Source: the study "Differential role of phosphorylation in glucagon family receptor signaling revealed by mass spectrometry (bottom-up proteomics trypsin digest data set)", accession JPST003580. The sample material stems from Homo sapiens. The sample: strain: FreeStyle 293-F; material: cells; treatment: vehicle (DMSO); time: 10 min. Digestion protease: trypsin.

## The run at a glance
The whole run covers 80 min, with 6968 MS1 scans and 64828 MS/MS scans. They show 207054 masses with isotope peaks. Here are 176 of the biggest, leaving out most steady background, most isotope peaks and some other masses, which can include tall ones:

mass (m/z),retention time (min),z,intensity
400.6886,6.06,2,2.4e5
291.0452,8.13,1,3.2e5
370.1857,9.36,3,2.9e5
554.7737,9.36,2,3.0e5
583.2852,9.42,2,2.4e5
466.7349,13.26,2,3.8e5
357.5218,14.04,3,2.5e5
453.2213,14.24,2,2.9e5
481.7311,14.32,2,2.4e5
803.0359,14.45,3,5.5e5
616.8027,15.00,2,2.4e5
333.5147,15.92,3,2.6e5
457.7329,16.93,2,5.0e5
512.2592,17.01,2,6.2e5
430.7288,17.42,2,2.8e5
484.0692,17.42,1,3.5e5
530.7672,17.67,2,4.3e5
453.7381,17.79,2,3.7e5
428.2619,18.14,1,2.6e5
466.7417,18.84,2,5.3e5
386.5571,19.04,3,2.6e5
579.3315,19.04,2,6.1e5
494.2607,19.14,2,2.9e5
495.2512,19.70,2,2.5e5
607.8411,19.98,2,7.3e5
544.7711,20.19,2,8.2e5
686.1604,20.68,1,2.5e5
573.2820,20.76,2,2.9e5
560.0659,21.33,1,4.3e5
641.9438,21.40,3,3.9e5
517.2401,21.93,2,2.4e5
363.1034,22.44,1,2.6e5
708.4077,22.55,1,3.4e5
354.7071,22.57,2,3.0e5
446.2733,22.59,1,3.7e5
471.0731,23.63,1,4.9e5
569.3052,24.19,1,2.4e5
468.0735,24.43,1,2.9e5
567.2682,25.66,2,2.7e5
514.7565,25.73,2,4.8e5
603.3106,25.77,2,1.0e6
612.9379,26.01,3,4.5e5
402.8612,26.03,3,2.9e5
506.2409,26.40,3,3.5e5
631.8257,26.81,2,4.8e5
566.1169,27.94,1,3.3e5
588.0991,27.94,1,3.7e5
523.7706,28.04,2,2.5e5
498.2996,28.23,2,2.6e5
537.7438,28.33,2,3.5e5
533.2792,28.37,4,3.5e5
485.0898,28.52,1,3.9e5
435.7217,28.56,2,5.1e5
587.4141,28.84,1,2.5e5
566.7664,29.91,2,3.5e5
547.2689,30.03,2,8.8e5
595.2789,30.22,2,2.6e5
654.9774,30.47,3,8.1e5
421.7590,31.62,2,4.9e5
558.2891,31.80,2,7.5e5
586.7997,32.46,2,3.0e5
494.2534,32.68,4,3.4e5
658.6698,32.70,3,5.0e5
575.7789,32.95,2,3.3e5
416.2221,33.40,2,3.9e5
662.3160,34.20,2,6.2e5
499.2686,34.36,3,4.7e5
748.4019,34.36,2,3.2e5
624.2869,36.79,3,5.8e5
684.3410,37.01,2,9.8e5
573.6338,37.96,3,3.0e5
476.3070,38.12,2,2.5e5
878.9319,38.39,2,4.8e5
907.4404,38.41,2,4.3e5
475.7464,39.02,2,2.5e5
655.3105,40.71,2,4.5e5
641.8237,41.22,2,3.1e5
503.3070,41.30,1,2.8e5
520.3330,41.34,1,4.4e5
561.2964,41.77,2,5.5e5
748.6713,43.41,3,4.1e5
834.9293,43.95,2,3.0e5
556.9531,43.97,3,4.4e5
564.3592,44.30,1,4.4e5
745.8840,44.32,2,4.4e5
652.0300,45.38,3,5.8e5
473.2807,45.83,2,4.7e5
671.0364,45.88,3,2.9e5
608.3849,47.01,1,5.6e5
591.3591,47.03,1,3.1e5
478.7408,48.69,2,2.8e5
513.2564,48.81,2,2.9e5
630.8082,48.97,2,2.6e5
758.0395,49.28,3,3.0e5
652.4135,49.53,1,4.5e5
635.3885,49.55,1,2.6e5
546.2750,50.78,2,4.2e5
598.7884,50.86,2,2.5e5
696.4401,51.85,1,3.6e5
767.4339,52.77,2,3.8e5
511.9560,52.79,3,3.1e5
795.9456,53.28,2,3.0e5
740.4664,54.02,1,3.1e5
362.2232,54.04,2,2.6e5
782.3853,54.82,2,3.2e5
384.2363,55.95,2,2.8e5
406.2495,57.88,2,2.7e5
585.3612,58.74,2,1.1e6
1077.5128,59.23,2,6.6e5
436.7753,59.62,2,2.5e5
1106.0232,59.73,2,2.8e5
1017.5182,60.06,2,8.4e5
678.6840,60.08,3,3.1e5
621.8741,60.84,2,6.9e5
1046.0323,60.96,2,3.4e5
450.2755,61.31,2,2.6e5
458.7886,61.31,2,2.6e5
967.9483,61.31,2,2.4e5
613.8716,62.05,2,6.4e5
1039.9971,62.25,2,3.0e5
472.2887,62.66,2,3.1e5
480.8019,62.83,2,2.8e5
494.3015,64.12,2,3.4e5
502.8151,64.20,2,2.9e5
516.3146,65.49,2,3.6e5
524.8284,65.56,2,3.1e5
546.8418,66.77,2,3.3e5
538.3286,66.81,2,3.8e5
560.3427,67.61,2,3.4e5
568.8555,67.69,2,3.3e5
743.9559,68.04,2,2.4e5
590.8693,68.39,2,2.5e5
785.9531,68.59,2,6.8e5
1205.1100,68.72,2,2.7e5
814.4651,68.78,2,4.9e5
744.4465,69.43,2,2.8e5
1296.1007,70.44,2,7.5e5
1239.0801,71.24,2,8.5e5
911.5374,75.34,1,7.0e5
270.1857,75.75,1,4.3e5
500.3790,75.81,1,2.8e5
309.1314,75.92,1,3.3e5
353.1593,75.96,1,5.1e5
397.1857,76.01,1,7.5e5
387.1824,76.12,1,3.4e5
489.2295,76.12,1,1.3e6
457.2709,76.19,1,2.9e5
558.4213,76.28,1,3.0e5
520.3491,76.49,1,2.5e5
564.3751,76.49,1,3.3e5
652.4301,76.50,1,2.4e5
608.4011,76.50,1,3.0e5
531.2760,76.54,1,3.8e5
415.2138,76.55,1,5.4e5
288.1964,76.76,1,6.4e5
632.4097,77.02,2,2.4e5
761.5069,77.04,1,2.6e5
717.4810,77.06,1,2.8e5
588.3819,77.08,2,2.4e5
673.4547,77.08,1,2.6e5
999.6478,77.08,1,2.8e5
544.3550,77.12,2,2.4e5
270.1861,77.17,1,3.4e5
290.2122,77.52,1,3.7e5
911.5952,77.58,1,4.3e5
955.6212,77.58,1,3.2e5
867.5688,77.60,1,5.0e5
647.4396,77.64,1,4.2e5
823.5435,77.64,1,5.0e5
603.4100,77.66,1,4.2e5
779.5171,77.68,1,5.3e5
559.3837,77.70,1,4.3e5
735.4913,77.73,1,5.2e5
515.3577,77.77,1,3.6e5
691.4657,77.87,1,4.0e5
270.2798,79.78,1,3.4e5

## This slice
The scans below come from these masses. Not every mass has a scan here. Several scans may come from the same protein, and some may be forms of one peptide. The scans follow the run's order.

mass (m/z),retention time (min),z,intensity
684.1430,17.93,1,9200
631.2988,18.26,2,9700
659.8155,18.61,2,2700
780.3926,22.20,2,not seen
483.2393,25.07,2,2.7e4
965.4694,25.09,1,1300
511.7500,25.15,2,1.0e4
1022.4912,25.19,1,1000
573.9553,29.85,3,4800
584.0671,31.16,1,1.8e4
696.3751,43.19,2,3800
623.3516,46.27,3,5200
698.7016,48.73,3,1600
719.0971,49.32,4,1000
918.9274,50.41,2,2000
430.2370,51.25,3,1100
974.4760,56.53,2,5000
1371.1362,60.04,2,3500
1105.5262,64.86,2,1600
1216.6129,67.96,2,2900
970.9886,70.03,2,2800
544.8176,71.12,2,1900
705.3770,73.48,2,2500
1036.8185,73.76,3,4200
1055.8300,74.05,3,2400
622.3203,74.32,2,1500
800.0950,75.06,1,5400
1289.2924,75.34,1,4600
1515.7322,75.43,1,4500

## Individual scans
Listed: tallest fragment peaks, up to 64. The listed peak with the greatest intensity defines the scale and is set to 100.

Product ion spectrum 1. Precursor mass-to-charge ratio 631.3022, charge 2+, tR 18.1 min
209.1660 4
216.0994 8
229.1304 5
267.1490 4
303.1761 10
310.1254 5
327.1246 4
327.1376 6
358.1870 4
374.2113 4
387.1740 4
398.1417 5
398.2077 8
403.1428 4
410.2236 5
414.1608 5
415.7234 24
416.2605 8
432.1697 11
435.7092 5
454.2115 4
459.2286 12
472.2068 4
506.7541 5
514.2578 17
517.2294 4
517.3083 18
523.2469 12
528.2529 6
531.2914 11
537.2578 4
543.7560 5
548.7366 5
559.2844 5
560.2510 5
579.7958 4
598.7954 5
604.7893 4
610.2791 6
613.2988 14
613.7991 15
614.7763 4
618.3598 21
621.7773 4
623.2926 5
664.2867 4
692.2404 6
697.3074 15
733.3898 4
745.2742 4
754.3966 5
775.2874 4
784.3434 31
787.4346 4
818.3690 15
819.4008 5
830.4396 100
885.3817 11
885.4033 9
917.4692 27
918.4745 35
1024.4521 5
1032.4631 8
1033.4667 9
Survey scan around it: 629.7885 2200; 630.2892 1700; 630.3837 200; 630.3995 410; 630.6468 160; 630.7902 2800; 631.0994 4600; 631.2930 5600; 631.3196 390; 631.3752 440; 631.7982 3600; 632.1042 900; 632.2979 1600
Leading candidate: ESQSPDTTIQR, probability 99%
Source protein: Transportin-1 (TNPO1, Q92973)
Annotation: 216.0994 internal-SQ, 303.1761 y2, 327.1246 b3-H2O, 358.1870 y6-H2O++, 414.1608 b4-H2O, 415.7234 y7++, 416.2605 y3, 432.1697 b4, 514.2578 y9-H2O++, 517.3083 y4, 618.3598 y5, 733.3898 y6, 830.4396 y7, 917.4692 y8
Probably co-isolated: EVFTSSSSSSSR/2 at m/z 630.79, with 523.2469 y5, 610.2791 y6, 697.3074 y7, 784.3434 y8, 1032.4631 y10

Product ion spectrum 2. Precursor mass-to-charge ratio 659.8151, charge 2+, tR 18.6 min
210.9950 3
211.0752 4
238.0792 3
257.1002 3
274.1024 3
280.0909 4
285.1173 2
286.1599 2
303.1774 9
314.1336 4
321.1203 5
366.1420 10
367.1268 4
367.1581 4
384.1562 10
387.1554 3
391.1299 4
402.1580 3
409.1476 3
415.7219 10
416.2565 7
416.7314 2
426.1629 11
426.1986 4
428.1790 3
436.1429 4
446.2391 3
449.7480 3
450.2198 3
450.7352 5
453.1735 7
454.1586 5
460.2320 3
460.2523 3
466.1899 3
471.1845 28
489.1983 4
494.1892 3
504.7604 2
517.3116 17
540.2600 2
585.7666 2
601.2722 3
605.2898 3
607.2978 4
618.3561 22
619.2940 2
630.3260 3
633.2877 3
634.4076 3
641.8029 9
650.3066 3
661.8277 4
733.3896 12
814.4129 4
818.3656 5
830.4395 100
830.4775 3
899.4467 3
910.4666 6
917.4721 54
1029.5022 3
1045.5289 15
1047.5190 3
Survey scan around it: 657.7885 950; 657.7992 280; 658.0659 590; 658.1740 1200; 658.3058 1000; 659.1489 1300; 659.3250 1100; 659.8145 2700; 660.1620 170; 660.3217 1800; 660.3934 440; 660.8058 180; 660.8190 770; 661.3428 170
Compared with scan 1, this peptide measures about 57.03 Da heavier. Recurring here: that scan's y2, y3, y4, y5, y6, y7, y7++ and y8. Moved by the same mass: that scan's b4 to 489.1983.
Leading candidate: (+57.02)-ESQSPDTTIQR, probability 60% or E(+57.02)SQSPDTTIQR, probability 5%
Source protein: Transportin-1 (TNPO1, Q92973), if the peptide is right
Annotation under the best match: 274.1024 b2, 303.1774 y2, 314.1336 internal-PDT, 384.1562 b3-H2O, 402.1580 b3, 415.7219 y7++, 416.2565 y3, 428.1790 internal-QSPD, 471.1845 b4-H2O, 489.1983 b4, 517.3116 y4, 618.3561 y5, 733.3896 y6, 830.4395 y7, 899.4467 y8-H2O, 917.4721 y8, 1045.5289 y9

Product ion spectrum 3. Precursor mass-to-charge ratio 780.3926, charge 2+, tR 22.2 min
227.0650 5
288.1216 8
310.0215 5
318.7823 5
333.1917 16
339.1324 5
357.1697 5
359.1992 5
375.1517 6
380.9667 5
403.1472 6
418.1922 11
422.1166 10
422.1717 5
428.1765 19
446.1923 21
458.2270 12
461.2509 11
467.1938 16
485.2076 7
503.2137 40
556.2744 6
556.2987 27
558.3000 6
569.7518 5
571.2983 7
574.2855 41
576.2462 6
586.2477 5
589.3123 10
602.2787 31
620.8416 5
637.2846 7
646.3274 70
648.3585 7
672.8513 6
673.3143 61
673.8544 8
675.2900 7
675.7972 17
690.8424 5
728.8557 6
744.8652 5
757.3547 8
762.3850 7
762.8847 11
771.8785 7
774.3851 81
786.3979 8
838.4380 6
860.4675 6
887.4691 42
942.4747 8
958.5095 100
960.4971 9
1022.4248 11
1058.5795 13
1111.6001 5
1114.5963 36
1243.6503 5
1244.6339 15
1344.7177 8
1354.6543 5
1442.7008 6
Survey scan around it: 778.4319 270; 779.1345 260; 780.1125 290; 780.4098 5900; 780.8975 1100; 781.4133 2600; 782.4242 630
Leading candidate: (+57.02)-ASTEGVAIQGQQGTR, probability 70%
Source protein: Nuclear pore complex protein Nup205 (NUP205, Q92621), if the peptide is right
Annotation: 288.1216 internal-TEG, 333.1917 y3, 375.1517 internal-STEG, 418.1922 a4, 428.1765 b4-H2O, 446.1923 b4, 461.2509 y4, 485.2076 b5-H2O, 503.2137 b5, 571.2983 y5-H2O, 574.2855 a6, 589.3123 y5, 602.2787 b6, 646.3274 y6, 672.8513 y13++, 673.3143 b7, 757.3547 y7-NH3, 771.8785 p-NH3++, 774.3851 y7, 786.3979 b8, 887.4691 y8, 958.5095 y9, 1114.5963 y11, 1243.6503 y12

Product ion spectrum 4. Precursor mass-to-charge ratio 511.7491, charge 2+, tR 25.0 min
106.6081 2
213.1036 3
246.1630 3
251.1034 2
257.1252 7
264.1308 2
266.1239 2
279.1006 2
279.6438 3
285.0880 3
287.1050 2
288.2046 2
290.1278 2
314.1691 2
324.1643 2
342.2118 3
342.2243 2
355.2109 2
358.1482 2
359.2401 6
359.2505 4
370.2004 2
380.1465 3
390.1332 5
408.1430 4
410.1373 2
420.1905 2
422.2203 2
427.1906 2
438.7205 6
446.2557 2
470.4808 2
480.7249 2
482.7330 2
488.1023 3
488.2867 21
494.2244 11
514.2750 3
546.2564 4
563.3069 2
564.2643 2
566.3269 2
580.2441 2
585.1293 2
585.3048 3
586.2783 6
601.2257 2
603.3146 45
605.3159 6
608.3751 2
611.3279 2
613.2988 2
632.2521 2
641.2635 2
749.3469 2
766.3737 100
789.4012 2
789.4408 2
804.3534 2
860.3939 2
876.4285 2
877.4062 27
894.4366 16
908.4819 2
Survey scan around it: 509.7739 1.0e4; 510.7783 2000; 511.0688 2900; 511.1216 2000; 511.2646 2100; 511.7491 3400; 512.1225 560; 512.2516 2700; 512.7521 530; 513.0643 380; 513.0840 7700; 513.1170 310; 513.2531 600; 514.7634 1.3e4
Leading candidate: (+57.02)-AQYDELAR, probability 90%
Source protein: Keratin, type I cytoskeletal 18 (KRT18, P05783) (or a close relative)
Annotation: 251.1034 internal-YD-CO, 257.1252 b2, 279.1006 internal-YD, 342.2118 y3-NH3, 359.2401 y3, 390.1332 internal-YDE-H2O, 408.1430 internal-YDE, 420.1905 b3, 438.7205 y7-H2O++, 488.2867 y4, 585.3048 y5-H2O, 586.2783 y5-NH3, 603.3146 y5, 749.3469 y6-NH3, 766.3737 y6, 876.4285 y7-H2O, 877.4062 y7-NH3, 894.4366 y7

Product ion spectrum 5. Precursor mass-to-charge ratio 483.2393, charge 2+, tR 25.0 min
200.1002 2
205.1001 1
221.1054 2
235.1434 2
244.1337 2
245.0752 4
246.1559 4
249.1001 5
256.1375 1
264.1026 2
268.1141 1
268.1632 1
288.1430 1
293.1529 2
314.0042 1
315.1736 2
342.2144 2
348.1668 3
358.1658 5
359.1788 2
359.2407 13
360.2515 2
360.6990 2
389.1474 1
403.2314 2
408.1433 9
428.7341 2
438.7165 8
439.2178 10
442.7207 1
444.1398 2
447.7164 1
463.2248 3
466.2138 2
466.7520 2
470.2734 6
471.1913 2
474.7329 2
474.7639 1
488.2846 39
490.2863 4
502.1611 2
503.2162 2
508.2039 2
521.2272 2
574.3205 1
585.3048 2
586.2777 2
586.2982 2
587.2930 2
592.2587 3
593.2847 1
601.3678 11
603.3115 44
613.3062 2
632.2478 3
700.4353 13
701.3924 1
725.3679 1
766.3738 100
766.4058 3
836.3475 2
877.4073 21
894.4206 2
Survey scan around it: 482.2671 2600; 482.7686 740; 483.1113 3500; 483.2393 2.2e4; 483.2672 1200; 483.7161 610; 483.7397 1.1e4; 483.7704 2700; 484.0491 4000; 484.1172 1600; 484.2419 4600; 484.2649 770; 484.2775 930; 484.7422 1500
Compared with scan 4, the neutral mass is about 57.02 Da lighter. The peaks in common include that scan's y3, y4, y5, y6 and y7. Moved by the same mass: that scan's b2 to 200.1002.
Leading candidate: AQYDELAR, probability 99%
Source protein: Keratin, type I cytoskeletal 18 (KRT18, P05783) (or a close relative)
Annotation: 200.1002 b2, 245.0752 internal-DE, 246.1559 y2, 293.1529 y5-H2O++, 342.2144 y3-NH3, 359.2407 y3, 408.1433 internal-YDE, 438.7165 y7-H2O++, 447.7164 y7++, 470.2734 y4-H2O, 474.7329 p-NH3++, 488.2846 y4, 521.2272 internal-YDEL, 585.3048 y5-H2O, 586.2777 y5-NH3, 603.3115 y5, 766.3738 y6, 877.4073 y7-NH3, 894.4206 y7

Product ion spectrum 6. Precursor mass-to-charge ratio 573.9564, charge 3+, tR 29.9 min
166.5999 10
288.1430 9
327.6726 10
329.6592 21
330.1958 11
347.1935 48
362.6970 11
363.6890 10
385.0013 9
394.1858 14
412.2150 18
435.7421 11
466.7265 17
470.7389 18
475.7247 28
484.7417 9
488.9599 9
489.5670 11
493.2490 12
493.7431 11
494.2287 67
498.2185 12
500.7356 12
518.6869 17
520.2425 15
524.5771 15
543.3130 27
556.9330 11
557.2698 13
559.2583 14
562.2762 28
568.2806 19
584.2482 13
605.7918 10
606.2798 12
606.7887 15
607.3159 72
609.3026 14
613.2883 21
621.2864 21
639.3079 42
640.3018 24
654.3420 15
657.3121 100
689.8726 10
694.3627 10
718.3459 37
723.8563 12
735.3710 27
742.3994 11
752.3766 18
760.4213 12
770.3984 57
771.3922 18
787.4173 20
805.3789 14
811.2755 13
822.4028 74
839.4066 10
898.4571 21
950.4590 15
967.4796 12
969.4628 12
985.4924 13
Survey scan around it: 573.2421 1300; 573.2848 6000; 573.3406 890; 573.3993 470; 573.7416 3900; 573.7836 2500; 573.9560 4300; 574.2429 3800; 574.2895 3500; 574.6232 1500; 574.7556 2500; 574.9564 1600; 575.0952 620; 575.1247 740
Leading candidate: unassigned

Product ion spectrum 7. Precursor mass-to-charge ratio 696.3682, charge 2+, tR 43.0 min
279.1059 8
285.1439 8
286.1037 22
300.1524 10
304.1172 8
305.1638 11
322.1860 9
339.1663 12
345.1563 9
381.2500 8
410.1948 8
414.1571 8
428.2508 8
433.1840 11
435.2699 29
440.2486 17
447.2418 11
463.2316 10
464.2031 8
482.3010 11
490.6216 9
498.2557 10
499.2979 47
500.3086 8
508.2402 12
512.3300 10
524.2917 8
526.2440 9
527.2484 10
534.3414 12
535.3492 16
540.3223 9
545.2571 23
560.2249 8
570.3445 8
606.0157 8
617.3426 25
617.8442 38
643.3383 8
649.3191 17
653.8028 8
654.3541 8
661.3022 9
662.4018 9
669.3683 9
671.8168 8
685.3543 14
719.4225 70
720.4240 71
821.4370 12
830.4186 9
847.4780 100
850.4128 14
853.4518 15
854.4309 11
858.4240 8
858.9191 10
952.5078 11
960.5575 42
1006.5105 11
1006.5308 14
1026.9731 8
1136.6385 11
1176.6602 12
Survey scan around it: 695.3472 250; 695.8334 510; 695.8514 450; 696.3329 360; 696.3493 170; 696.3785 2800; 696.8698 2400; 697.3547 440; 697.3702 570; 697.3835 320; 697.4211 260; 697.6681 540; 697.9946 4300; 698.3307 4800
Leading candidate: TDSQLQGQVLFR, probability 99%
Source protein: Midasin (MDN1, Q9NU22)
Annotation: 286.1037 b3-H2O, 304.1172 b3, 305.1638 y2-NH3, 322.1860 y2, 414.1571 b4-H2O, 435.2699 y3, 527.2484 b5-H2O, 534.3414 y4, 545.2571 b5, 662.4018 y5, 719.4225 y6, 847.4780 y7, 960.5575 y8

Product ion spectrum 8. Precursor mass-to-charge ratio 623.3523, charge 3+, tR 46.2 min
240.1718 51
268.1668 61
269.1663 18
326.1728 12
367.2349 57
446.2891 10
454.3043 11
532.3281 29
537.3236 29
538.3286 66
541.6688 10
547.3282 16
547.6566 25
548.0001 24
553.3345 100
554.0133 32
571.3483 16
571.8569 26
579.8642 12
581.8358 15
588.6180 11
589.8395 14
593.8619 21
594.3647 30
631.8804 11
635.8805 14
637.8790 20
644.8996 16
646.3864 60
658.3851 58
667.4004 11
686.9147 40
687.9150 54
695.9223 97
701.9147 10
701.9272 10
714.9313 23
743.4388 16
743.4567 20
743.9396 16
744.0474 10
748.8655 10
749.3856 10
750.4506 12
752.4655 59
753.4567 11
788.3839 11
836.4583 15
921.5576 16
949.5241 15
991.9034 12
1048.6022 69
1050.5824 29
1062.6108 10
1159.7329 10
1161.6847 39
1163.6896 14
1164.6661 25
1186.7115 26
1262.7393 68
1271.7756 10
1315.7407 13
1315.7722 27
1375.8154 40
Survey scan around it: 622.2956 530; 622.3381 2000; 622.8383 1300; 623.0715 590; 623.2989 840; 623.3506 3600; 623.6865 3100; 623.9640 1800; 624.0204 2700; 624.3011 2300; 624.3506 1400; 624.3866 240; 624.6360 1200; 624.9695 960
Leading candidate: AKSYTELGEKLSWLLK picked at isotope +2, probability 45%
Source protein: Zinc finger FYVE domain-containing protein 26 (ZFYVE26, Q68DK2), if the peptide is right
Annotation: 537.3236 y9++, 593.8619 y10++, 594.3647 y10++ isotope, 646.3864 y5, 658.3851 y11++, 1186.7115 y10, 1315.7722 y11

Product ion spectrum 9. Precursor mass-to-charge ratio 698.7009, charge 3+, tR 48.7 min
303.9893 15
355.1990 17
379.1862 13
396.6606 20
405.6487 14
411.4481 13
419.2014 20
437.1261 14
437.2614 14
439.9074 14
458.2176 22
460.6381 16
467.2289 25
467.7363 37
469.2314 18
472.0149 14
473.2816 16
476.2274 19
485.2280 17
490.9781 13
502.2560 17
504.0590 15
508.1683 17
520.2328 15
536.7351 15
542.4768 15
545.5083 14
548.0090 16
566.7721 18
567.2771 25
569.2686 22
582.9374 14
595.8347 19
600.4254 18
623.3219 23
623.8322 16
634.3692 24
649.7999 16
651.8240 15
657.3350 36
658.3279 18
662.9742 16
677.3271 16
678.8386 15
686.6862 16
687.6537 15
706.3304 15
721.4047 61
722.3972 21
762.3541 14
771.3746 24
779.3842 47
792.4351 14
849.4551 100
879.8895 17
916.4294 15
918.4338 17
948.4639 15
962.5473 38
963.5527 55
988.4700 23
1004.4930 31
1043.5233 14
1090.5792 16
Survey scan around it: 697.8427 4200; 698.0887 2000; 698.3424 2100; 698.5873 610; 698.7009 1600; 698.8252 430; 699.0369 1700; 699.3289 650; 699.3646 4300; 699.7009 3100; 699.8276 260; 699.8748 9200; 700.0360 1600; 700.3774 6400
Leading candidate: (+57.02)-QHLGATGGPGAQLGASFLQAR, probability 20% or QH(+57.02)LGATGGPGAQLGASFLQAR, probability 10%
Source protein: Ceroid-lipofuscinosis neuronal protein 6 (CLN6, Q9NWW5), if the peptide is right
Annotation under the best match: 419.2014 b3-NH3, 458.2176 b10-H2O++, 467.2289 b10++, 476.2274 b4-NH3, 566.7721 b12++, 567.2771 b12++ isotope, 623.3219 b13++, 634.3692 y5, 651.8240 b14++, 678.8386 b15-NH3++, 721.4047 y6, 762.3541 b8-NH3, 779.3842 b8, 792.4351 y7, 849.4551 y8, 916.4294 b10-NH3, 962.5473 y9, 1004.4930 b11, 1090.5792 y10

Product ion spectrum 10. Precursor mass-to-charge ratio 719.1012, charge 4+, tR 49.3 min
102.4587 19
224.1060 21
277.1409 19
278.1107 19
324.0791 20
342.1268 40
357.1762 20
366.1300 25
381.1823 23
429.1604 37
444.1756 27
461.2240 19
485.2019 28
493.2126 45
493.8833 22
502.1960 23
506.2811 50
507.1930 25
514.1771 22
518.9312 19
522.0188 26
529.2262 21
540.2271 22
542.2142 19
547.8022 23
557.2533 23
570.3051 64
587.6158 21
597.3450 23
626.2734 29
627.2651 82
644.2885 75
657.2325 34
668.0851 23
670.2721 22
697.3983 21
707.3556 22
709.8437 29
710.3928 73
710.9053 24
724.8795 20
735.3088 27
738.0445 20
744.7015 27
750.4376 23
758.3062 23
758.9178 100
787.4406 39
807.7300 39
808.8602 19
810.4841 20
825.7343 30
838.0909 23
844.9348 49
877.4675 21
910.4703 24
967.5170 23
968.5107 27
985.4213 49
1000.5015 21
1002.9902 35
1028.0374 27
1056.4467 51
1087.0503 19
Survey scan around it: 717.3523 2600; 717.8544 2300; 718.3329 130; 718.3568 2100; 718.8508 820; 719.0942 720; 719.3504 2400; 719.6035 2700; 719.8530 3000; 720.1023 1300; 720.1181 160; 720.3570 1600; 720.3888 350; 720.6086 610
Leading candidate: IGEEQSPEDAEDGPPELLFIHGGHTAK, probability 90%
Source protein: Histone-binding protein RBBP4 (RBBP4, Q09028)
Annotation: 277.1409 y6-NH3++, 429.1604 internal-SPED, 444.1756 internal-GEEQ, 506.2811 y14+++, 540.2271 b5-NH3, 557.2533 b5, 570.3051 y6, 597.3450 y11++, 626.2734 b6-H2O, 627.2651 b6-NH3, 644.2885 b6, 657.2325 internal-PEDAED, 707.3556 y7, 710.3928 y13++, 758.9178 y14++, 787.4406 y15++, 844.9348 y16++, 967.5170 y9, 985.4213 b9, 1056.4467 b10

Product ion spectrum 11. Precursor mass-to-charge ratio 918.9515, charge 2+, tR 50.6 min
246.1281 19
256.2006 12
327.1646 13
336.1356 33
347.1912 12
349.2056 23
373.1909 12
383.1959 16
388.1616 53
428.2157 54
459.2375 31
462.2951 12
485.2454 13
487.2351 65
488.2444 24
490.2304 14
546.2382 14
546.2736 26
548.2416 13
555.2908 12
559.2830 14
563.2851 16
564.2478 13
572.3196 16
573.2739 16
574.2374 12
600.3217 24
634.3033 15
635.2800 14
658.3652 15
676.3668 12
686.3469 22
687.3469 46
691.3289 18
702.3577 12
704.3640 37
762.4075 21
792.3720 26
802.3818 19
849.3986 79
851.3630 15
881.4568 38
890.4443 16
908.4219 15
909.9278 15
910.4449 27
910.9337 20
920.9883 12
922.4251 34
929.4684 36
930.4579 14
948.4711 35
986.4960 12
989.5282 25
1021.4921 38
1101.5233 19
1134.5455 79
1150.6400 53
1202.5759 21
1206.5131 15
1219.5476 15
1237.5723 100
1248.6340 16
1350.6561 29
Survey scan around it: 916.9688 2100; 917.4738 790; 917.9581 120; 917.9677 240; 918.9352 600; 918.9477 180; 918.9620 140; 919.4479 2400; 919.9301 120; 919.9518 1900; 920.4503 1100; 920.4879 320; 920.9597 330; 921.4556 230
Leading candidate: C(+57.02)INVLSEVC(+57.02)GQDITTK, probability 99%
Source protein: Serine/threonine-protein phosphatase 2A 65 kDa regulatory subunit A alpha isoform (PPP2R1A, P30153)
Annotation: 246.1281 a2, 349.2056 y3, 388.1616 b3, 459.2375 a4, 462.2951 y4, 487.2351 b4, 572.3196 a5, 600.3217 b5, 687.3469 b6, 762.4075 y7, 909.9278 p-H2O++, 910.4449 p-NH3++, 922.4251 y8, 1021.4921 y9, 1219.5476 y11-H2O, 1237.5723 y11, 1350.6561 y12

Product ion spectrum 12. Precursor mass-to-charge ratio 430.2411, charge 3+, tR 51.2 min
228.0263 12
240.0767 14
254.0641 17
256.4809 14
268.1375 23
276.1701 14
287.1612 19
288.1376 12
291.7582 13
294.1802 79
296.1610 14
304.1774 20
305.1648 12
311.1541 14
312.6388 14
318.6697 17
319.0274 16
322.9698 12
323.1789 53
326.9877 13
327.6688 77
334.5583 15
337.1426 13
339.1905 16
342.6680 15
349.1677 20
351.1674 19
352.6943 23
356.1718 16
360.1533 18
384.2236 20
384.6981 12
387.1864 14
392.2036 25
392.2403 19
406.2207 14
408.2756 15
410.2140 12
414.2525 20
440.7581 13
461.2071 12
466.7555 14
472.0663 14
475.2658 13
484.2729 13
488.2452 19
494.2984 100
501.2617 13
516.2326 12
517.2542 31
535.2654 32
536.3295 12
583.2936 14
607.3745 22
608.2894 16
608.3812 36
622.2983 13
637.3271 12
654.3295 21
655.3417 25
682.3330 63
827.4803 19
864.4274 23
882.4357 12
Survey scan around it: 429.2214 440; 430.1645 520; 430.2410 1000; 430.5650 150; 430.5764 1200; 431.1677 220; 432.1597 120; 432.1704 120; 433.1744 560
Leading candidate: (+57.02)-HKPDFISLFK, probability 55% or H(+57.02)KPDFISLFK, probability 20%
Source protein: Nuclear pore complex protein Nup205 (NUP205, Q92621), if the peptide is right
Annotation under the best match: 268.1375 b4++, 276.1701 y2-H2O, 294.1802 y2, 323.1789 b2, 360.1533 internal-PDF, 392.2403 a3, 494.2984 y4, 517.2542 b4-H2O, 535.2654 b4, 607.3745 y5, 682.3330 b5, 864.4274 b7-H2O, 882.4357 b7

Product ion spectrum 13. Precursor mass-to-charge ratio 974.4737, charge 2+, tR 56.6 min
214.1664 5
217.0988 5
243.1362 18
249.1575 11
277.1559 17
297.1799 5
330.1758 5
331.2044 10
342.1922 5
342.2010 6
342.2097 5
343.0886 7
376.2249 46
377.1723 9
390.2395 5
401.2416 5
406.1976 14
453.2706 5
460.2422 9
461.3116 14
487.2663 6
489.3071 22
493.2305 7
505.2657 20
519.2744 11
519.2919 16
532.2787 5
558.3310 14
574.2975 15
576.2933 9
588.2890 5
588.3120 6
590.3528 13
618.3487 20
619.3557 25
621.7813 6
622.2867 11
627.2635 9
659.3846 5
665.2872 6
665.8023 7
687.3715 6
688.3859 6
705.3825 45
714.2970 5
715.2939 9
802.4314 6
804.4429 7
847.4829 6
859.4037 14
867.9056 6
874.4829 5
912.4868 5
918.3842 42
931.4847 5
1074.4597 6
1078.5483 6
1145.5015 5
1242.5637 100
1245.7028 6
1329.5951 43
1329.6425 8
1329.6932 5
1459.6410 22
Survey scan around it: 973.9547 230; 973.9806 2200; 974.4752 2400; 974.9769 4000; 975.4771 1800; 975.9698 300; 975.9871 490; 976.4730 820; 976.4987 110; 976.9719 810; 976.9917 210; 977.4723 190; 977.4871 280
Leading candidate: no peptide assigned

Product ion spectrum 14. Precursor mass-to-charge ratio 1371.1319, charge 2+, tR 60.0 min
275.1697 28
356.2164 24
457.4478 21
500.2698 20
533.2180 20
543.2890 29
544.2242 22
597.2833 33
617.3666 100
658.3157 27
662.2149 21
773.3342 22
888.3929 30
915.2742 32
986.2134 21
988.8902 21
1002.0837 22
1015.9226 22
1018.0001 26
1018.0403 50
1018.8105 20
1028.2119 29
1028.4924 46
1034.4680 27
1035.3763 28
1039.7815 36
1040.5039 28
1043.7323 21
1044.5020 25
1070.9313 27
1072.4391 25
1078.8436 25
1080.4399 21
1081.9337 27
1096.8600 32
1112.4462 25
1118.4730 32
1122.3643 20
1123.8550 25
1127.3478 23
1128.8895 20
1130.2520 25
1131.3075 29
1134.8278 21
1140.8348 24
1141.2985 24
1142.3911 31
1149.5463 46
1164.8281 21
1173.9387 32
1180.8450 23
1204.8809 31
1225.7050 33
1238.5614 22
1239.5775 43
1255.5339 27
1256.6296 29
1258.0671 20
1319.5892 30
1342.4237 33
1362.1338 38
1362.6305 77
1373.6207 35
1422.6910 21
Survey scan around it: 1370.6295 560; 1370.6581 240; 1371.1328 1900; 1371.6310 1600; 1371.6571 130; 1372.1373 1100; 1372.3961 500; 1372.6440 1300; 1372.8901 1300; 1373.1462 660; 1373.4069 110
Leading candidate: unassigned

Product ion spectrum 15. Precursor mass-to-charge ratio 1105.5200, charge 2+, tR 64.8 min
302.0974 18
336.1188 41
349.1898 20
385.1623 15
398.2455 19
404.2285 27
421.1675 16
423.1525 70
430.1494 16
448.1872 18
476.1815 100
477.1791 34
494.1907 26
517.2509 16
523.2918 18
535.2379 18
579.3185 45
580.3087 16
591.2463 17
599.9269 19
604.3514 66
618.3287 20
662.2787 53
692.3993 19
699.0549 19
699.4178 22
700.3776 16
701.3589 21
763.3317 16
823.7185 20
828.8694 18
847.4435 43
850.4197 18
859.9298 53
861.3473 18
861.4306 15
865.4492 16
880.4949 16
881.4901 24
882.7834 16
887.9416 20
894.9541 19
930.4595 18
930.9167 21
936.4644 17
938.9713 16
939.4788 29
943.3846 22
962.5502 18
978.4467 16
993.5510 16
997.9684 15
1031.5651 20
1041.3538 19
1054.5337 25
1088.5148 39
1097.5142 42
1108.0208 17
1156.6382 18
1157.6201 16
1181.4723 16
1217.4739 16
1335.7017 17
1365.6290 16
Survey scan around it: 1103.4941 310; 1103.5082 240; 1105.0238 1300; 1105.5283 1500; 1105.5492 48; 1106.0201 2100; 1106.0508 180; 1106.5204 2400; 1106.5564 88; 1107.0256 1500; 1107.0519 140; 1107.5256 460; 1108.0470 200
Leading candidate: FAEDNFN(+0.98)NTYISTIGIDFK, probability 20% or FAEDNFNN(+0.98)TYISTIGIDFK, probability 20% or FAEDN(+0.98)FNNTYISTIGIDFK, probability 20%
Source protein: Ras-related protein Rab-13 (RAB13, P51153), if the peptide is right
Annotation under the best match: 579.3185 y5, 692.3993 y6, 880.4949 y8, 993.5510 y9, 1156.6382 y10, 1217.4739 b10

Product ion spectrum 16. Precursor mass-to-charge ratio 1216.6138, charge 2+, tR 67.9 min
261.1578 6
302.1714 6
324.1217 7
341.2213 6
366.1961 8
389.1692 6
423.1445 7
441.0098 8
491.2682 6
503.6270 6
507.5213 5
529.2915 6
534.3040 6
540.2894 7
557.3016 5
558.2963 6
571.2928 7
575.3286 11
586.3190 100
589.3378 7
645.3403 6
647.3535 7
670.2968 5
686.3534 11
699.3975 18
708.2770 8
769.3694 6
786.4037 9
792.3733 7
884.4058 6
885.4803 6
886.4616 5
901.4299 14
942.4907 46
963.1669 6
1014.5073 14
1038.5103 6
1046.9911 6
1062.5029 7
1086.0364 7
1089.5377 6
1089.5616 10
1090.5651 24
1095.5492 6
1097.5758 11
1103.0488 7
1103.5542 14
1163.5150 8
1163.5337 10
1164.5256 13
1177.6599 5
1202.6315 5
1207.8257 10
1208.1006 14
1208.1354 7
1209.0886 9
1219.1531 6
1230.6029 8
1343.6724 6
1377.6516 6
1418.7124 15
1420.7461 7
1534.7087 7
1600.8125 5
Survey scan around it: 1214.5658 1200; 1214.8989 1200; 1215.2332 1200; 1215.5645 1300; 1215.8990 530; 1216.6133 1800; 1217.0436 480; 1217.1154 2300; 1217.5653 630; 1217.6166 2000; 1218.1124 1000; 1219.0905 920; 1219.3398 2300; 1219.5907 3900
Leading candidate: INLSEQTDITDLFGADLPVEGGK, probability 99%
Source protein: Midasin (MDN1, Q9NU22)
Annotation: 261.1578 y3, 341.2213 b3, 557.3016 b5, 586.3190 y6, 699.3975 y7, 769.3694 b7-NH3, 786.4037 b7, 884.4058 b8-NH3, 885.4803 y9, 901.4299 b8, 942.4907 y10, 1014.5073 b9, 1089.5616 y11, 1103.0488 y21++, 1103.5542 y21++ isotope, 1202.6315 y12, 1208.1006 p-NH3++, 1230.6029 b11, 1343.6724 b12, 1418.7124 y14, 1600.8125 b15-H2O

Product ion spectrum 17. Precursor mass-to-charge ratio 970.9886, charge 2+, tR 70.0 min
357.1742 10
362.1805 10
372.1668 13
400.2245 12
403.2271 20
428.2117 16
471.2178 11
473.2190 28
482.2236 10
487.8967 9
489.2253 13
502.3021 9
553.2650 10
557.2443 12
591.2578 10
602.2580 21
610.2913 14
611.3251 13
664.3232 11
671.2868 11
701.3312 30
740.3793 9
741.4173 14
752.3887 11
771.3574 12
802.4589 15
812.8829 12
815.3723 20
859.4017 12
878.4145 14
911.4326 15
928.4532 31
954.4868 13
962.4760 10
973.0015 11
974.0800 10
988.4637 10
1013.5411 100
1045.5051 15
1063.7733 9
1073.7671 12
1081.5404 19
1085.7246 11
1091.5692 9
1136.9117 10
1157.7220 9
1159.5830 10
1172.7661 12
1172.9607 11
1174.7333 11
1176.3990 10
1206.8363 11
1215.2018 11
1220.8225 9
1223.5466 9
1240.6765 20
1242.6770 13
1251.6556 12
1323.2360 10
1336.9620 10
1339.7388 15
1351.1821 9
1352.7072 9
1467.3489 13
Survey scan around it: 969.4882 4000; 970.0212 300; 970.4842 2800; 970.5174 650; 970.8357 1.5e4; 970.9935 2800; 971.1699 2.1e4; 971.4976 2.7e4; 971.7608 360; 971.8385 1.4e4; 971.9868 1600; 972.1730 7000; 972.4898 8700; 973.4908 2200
Leading candidate: C(+57.02)LAQEVNIPDWIVDLR, probability 90%
Source protein: Ribosomal biogenesis protein LAS1L (LAS1L, Q9Y4W2)
Annotation: 357.1742 internal-QEV, 403.2271 y3, 428.2117 internal-AQEV, 471.2178 internal-QEVN, 473.2190 b4, 502.3021 y4, 602.2580 b5, 701.3312 b6, 815.3723 b7, 911.4326 b8-NH3, 928.4532 b8, 962.4760 p-NH3++, 1013.5411 y8, 1240.6765 y10, 1339.7388 y11

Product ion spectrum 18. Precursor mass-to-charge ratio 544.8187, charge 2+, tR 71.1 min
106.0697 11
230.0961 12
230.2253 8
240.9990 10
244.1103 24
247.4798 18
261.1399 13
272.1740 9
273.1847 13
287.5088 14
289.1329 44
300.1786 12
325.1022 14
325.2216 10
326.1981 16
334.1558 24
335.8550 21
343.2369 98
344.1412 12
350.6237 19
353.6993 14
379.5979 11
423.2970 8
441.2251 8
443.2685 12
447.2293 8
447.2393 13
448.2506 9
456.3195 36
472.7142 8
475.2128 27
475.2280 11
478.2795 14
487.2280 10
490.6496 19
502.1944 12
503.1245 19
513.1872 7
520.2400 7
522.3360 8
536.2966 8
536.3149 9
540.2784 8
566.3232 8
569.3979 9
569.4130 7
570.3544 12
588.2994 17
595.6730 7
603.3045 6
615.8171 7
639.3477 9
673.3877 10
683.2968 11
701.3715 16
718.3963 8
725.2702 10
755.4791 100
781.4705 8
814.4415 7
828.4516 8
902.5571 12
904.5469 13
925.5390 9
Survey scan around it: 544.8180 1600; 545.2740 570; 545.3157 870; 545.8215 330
Leading candidate: WFWLLPVK, probability 99%
Source protein: HEAT repeat-containing protein 1 (HEATR1, Q9H583)
Annotation: 325.2216 y3-H2O, 334.1558 b2, 343.2369 y3, 423.2970 internal-LLPV, 443.2685 y7-NH3++, 447.2393 internal-FWL, 456.3195 y4, 520.2400 b3, 536.2966 p-NH3++, 569.3979 y5, 755.4791 y6, 902.5571 y7

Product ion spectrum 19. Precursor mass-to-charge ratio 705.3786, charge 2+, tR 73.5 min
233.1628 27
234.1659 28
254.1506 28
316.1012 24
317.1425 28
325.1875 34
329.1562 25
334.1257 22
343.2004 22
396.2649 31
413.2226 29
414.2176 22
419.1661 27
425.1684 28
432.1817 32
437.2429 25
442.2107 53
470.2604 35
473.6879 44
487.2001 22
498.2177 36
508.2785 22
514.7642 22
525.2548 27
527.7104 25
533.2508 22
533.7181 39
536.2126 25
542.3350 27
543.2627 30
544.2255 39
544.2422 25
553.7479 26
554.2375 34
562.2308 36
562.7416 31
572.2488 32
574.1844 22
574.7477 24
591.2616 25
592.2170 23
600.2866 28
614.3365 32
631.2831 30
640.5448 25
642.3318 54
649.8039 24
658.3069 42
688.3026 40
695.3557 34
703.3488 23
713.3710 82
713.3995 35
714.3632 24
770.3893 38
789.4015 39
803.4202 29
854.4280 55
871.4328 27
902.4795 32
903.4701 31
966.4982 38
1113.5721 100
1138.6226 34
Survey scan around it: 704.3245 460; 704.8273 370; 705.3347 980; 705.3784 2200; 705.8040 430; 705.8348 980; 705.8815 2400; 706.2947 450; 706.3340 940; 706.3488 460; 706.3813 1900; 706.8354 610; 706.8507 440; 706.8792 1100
Leading candidate: IFPALC(+57.02)TVAGTIF, probability 80%
Source protein: Choline/ethanolaminephosphotransferase 1 (CEPT1, Q9Y6K0), if the peptide is right
Annotation: 233.1628 a2, 437.2429 y4, 508.2785 y5, 542.3350 b5, 803.4202 b7, 902.4795 b8, 1113.5721 b11-H2O

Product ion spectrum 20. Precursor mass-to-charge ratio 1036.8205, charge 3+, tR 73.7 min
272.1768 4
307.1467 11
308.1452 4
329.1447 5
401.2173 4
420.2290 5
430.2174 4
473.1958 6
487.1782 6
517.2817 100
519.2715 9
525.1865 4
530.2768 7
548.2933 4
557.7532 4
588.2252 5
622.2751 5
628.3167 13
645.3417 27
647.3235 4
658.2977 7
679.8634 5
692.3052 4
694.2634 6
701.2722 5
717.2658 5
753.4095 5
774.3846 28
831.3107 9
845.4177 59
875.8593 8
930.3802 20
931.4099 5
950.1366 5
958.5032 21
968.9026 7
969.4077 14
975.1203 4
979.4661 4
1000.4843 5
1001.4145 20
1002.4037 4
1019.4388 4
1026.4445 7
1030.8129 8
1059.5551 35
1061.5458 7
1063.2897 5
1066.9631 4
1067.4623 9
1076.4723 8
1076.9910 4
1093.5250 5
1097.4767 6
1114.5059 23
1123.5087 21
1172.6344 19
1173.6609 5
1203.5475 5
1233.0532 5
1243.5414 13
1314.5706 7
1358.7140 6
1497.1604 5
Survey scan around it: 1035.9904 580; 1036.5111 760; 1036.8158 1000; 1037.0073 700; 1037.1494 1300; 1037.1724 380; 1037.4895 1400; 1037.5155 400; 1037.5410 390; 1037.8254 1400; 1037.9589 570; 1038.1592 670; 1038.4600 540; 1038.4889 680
Leading candidate: TQDQDENVALEAC(+57.02)EFWLTLAEQPIC(+57.02)K, probability 99%
Source protein: Transportin-1 (TNPO1, Q92973)
Annotation: 307.1467 y2, 329.1447 internal-AEQ, 401.2173 internal-WLT, 420.2290 y3, 473.1958 b4, 487.1782 internal-QDQD, 517.2817 y4, 530.2768 y9++, 588.2252 b5, 628.3167 y5-NH3, 645.3417 y5, 679.8634 y11++, 717.2658 b6, 753.4095 y12++, 774.3846 y6, 831.3107 b7, 845.4177 y7, 930.3802 b8, 958.5032 y8, 1001.4145 b9, 1030.8129 p-H2O+++, 1059.5551 y9, 1097.4767 b10-NH3, 1114.5059 b10, 1172.6344 y10, 1243.5414 b11, 1314.5706 b12, 1358.7140 y11

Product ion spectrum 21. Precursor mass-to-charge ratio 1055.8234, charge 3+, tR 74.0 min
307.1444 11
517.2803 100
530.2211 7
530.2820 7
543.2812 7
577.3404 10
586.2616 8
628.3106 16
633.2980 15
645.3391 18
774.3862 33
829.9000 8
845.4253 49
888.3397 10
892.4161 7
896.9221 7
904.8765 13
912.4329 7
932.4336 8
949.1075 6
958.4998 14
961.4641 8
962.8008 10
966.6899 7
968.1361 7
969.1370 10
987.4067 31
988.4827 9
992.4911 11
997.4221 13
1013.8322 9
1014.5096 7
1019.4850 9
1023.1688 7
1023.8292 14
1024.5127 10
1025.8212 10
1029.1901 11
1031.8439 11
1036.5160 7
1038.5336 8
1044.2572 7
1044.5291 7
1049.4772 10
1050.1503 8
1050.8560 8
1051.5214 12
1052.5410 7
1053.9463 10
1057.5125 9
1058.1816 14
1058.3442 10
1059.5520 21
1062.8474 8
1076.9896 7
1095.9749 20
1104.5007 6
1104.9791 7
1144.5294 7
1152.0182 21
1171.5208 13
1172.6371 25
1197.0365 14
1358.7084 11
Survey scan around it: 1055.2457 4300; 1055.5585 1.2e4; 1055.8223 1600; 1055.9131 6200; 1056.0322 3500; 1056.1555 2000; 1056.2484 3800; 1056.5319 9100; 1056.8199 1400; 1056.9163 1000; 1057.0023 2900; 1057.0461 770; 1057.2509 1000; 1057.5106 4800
Against scan 20, this peptide measures about 57.01 Da heavier. The peaks in common include scan 20's y5, y6, y7, y8, y9, y9++, y10 and y11. Moved by the same mass: that scan's b7 to 888.3397, b8 to 987.4067, b10 to 1171.5208.
Leading candidate: (+57.02)-TQDQDENVALEAC(+57.02)EFWLTLAEQPIC(+57.02)K, probability 65%
Source protein: Transportin-1 (TNPO1, Q92973), if the peptide is right
Annotation: 307.1444 y2, 517.2803 y4, 530.2211 b4, 530.2820 y9++, 628.3106 y5-NH3, 645.3391 y5, 774.3862 y6, 845.4253 y7, 888.3397 b7, 958.4998 y8, 987.4067 b8, 1050.1503 p-NH3+++, 1059.5520 y9, 1171.5208 b10, 1172.6371 y10, 1358.7084 y11

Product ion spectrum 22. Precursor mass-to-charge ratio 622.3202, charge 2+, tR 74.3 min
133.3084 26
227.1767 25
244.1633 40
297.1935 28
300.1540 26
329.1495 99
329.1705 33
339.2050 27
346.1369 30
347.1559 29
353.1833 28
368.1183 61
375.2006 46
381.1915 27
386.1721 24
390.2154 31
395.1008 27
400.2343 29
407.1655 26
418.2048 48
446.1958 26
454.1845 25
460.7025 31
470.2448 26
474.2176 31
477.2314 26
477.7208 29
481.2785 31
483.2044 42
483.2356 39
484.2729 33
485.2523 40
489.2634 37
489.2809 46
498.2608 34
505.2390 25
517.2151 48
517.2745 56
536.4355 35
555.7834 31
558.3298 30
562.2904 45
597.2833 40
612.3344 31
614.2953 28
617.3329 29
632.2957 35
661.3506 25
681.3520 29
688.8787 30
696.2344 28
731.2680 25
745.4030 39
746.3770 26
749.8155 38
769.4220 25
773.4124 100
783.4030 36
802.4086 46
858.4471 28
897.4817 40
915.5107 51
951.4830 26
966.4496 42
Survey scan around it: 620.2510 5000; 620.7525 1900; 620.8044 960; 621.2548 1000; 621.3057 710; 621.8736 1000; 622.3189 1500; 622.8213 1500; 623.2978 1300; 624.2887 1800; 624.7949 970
Leading candidate: AAQFVDLLGYF, probability 98%
Source protein: E3 ubiquitin-protein ligase UBR4 (UBR4, Q5T4S7)
Annotation: 329.1495 y2, 386.1721 y3, 418.2048 b4, 489.2809 a5, 517.2745 b5, 612.3344 y5, 614.2953 b6-H2O, 632.2957 b6, 897.4817 b9-H2O, 915.5107 b9

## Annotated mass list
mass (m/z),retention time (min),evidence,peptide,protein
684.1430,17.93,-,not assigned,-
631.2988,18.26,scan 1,ESQSPDTTIQR,TNPO1
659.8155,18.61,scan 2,(+57.02)-ESQSPDTTIQR (uncertain),"TNPO1, if the peptide is right"
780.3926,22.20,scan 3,(+57.02)-ASTEGVAIQGQQGTR (uncertain),"NUP205, if the peptide is right"
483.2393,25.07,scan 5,AQYDELAR,KRT18 (or a close relative)
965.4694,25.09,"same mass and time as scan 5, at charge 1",AQYDELAR,KRT18 (or a close relative)
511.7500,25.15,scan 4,(+57.02)-AQYDELAR,KRT18 (or a close relative)
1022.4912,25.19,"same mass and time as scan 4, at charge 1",(+57.02)-AQYDELAR,KRT18 (or a close relative)
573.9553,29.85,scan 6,not assigned,-
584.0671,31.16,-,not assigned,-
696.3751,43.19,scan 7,TDSQLQGQVLFR,MDN1
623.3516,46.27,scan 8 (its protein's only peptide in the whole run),AKSYTELGEKLSWLLK picked at isotope +2 (only a guess),"ZFYVE26, if the peptide is right (rests on one peptide)"
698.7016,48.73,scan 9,(+57.02)-QHLGATGGPGAQLGASFLQAR (only a guess),"CLN6, if the peptide is right"
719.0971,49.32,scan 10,IGEEQSPEDAEDGPPELLFIHGGHTAK,RBBP4
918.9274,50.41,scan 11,C(+57.02)INVLSEVC(+57.02)GQDITTK,PPP2R1A
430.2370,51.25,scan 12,(+57.02)-HKPDFISLFK (uncertain),"NUP205, if the peptide is right"
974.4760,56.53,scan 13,not assigned,-
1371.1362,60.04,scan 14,not assigned,-
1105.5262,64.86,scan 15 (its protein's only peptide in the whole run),FAEDNFN(+0.98)NTYISTIGIDFK (only a guess),"RAB13, if the peptide is right (rests on one peptide)"
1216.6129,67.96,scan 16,INLSEQTDITDLFGADLPVEGGK,MDN1
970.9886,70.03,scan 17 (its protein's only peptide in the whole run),C(+57.02)LAQEVNIPDWIVDLR,LAS1L (rests on one peptide)
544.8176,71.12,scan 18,WFWLLPVK,HEATR1
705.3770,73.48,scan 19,IFPALC(+57.02)TVAGTIF (uncertain),"CEPT1, if the peptide is right"
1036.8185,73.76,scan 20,TQDQDENVALEAC(+57.02)EFWLTLAEQPIC(+57.02)K,TNPO1
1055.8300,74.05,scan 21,(+57.02)-TQDQDENVALEAC(+57.02)EFWLTLAEQPIC(+57.02)K (uncertain),"TNPO1, if the peptide is right"
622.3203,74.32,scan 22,AAQFVDLLGYF,UBR4
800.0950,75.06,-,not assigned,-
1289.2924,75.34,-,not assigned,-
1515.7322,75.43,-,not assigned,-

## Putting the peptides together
- Scans 1 and 20: 2 peptides of Transportin-1 (TNPO1, Q92973). These scans cover residues 29-39 and 273-298 of its 898 residues. Scans 2 and 21 may belong here too.
- Scans 7 and 16: 2 peptides of Midasin (MDN1, Q9NU22). These scans cover residues 1777-1799 and 3130-3141 of its 5596 residues.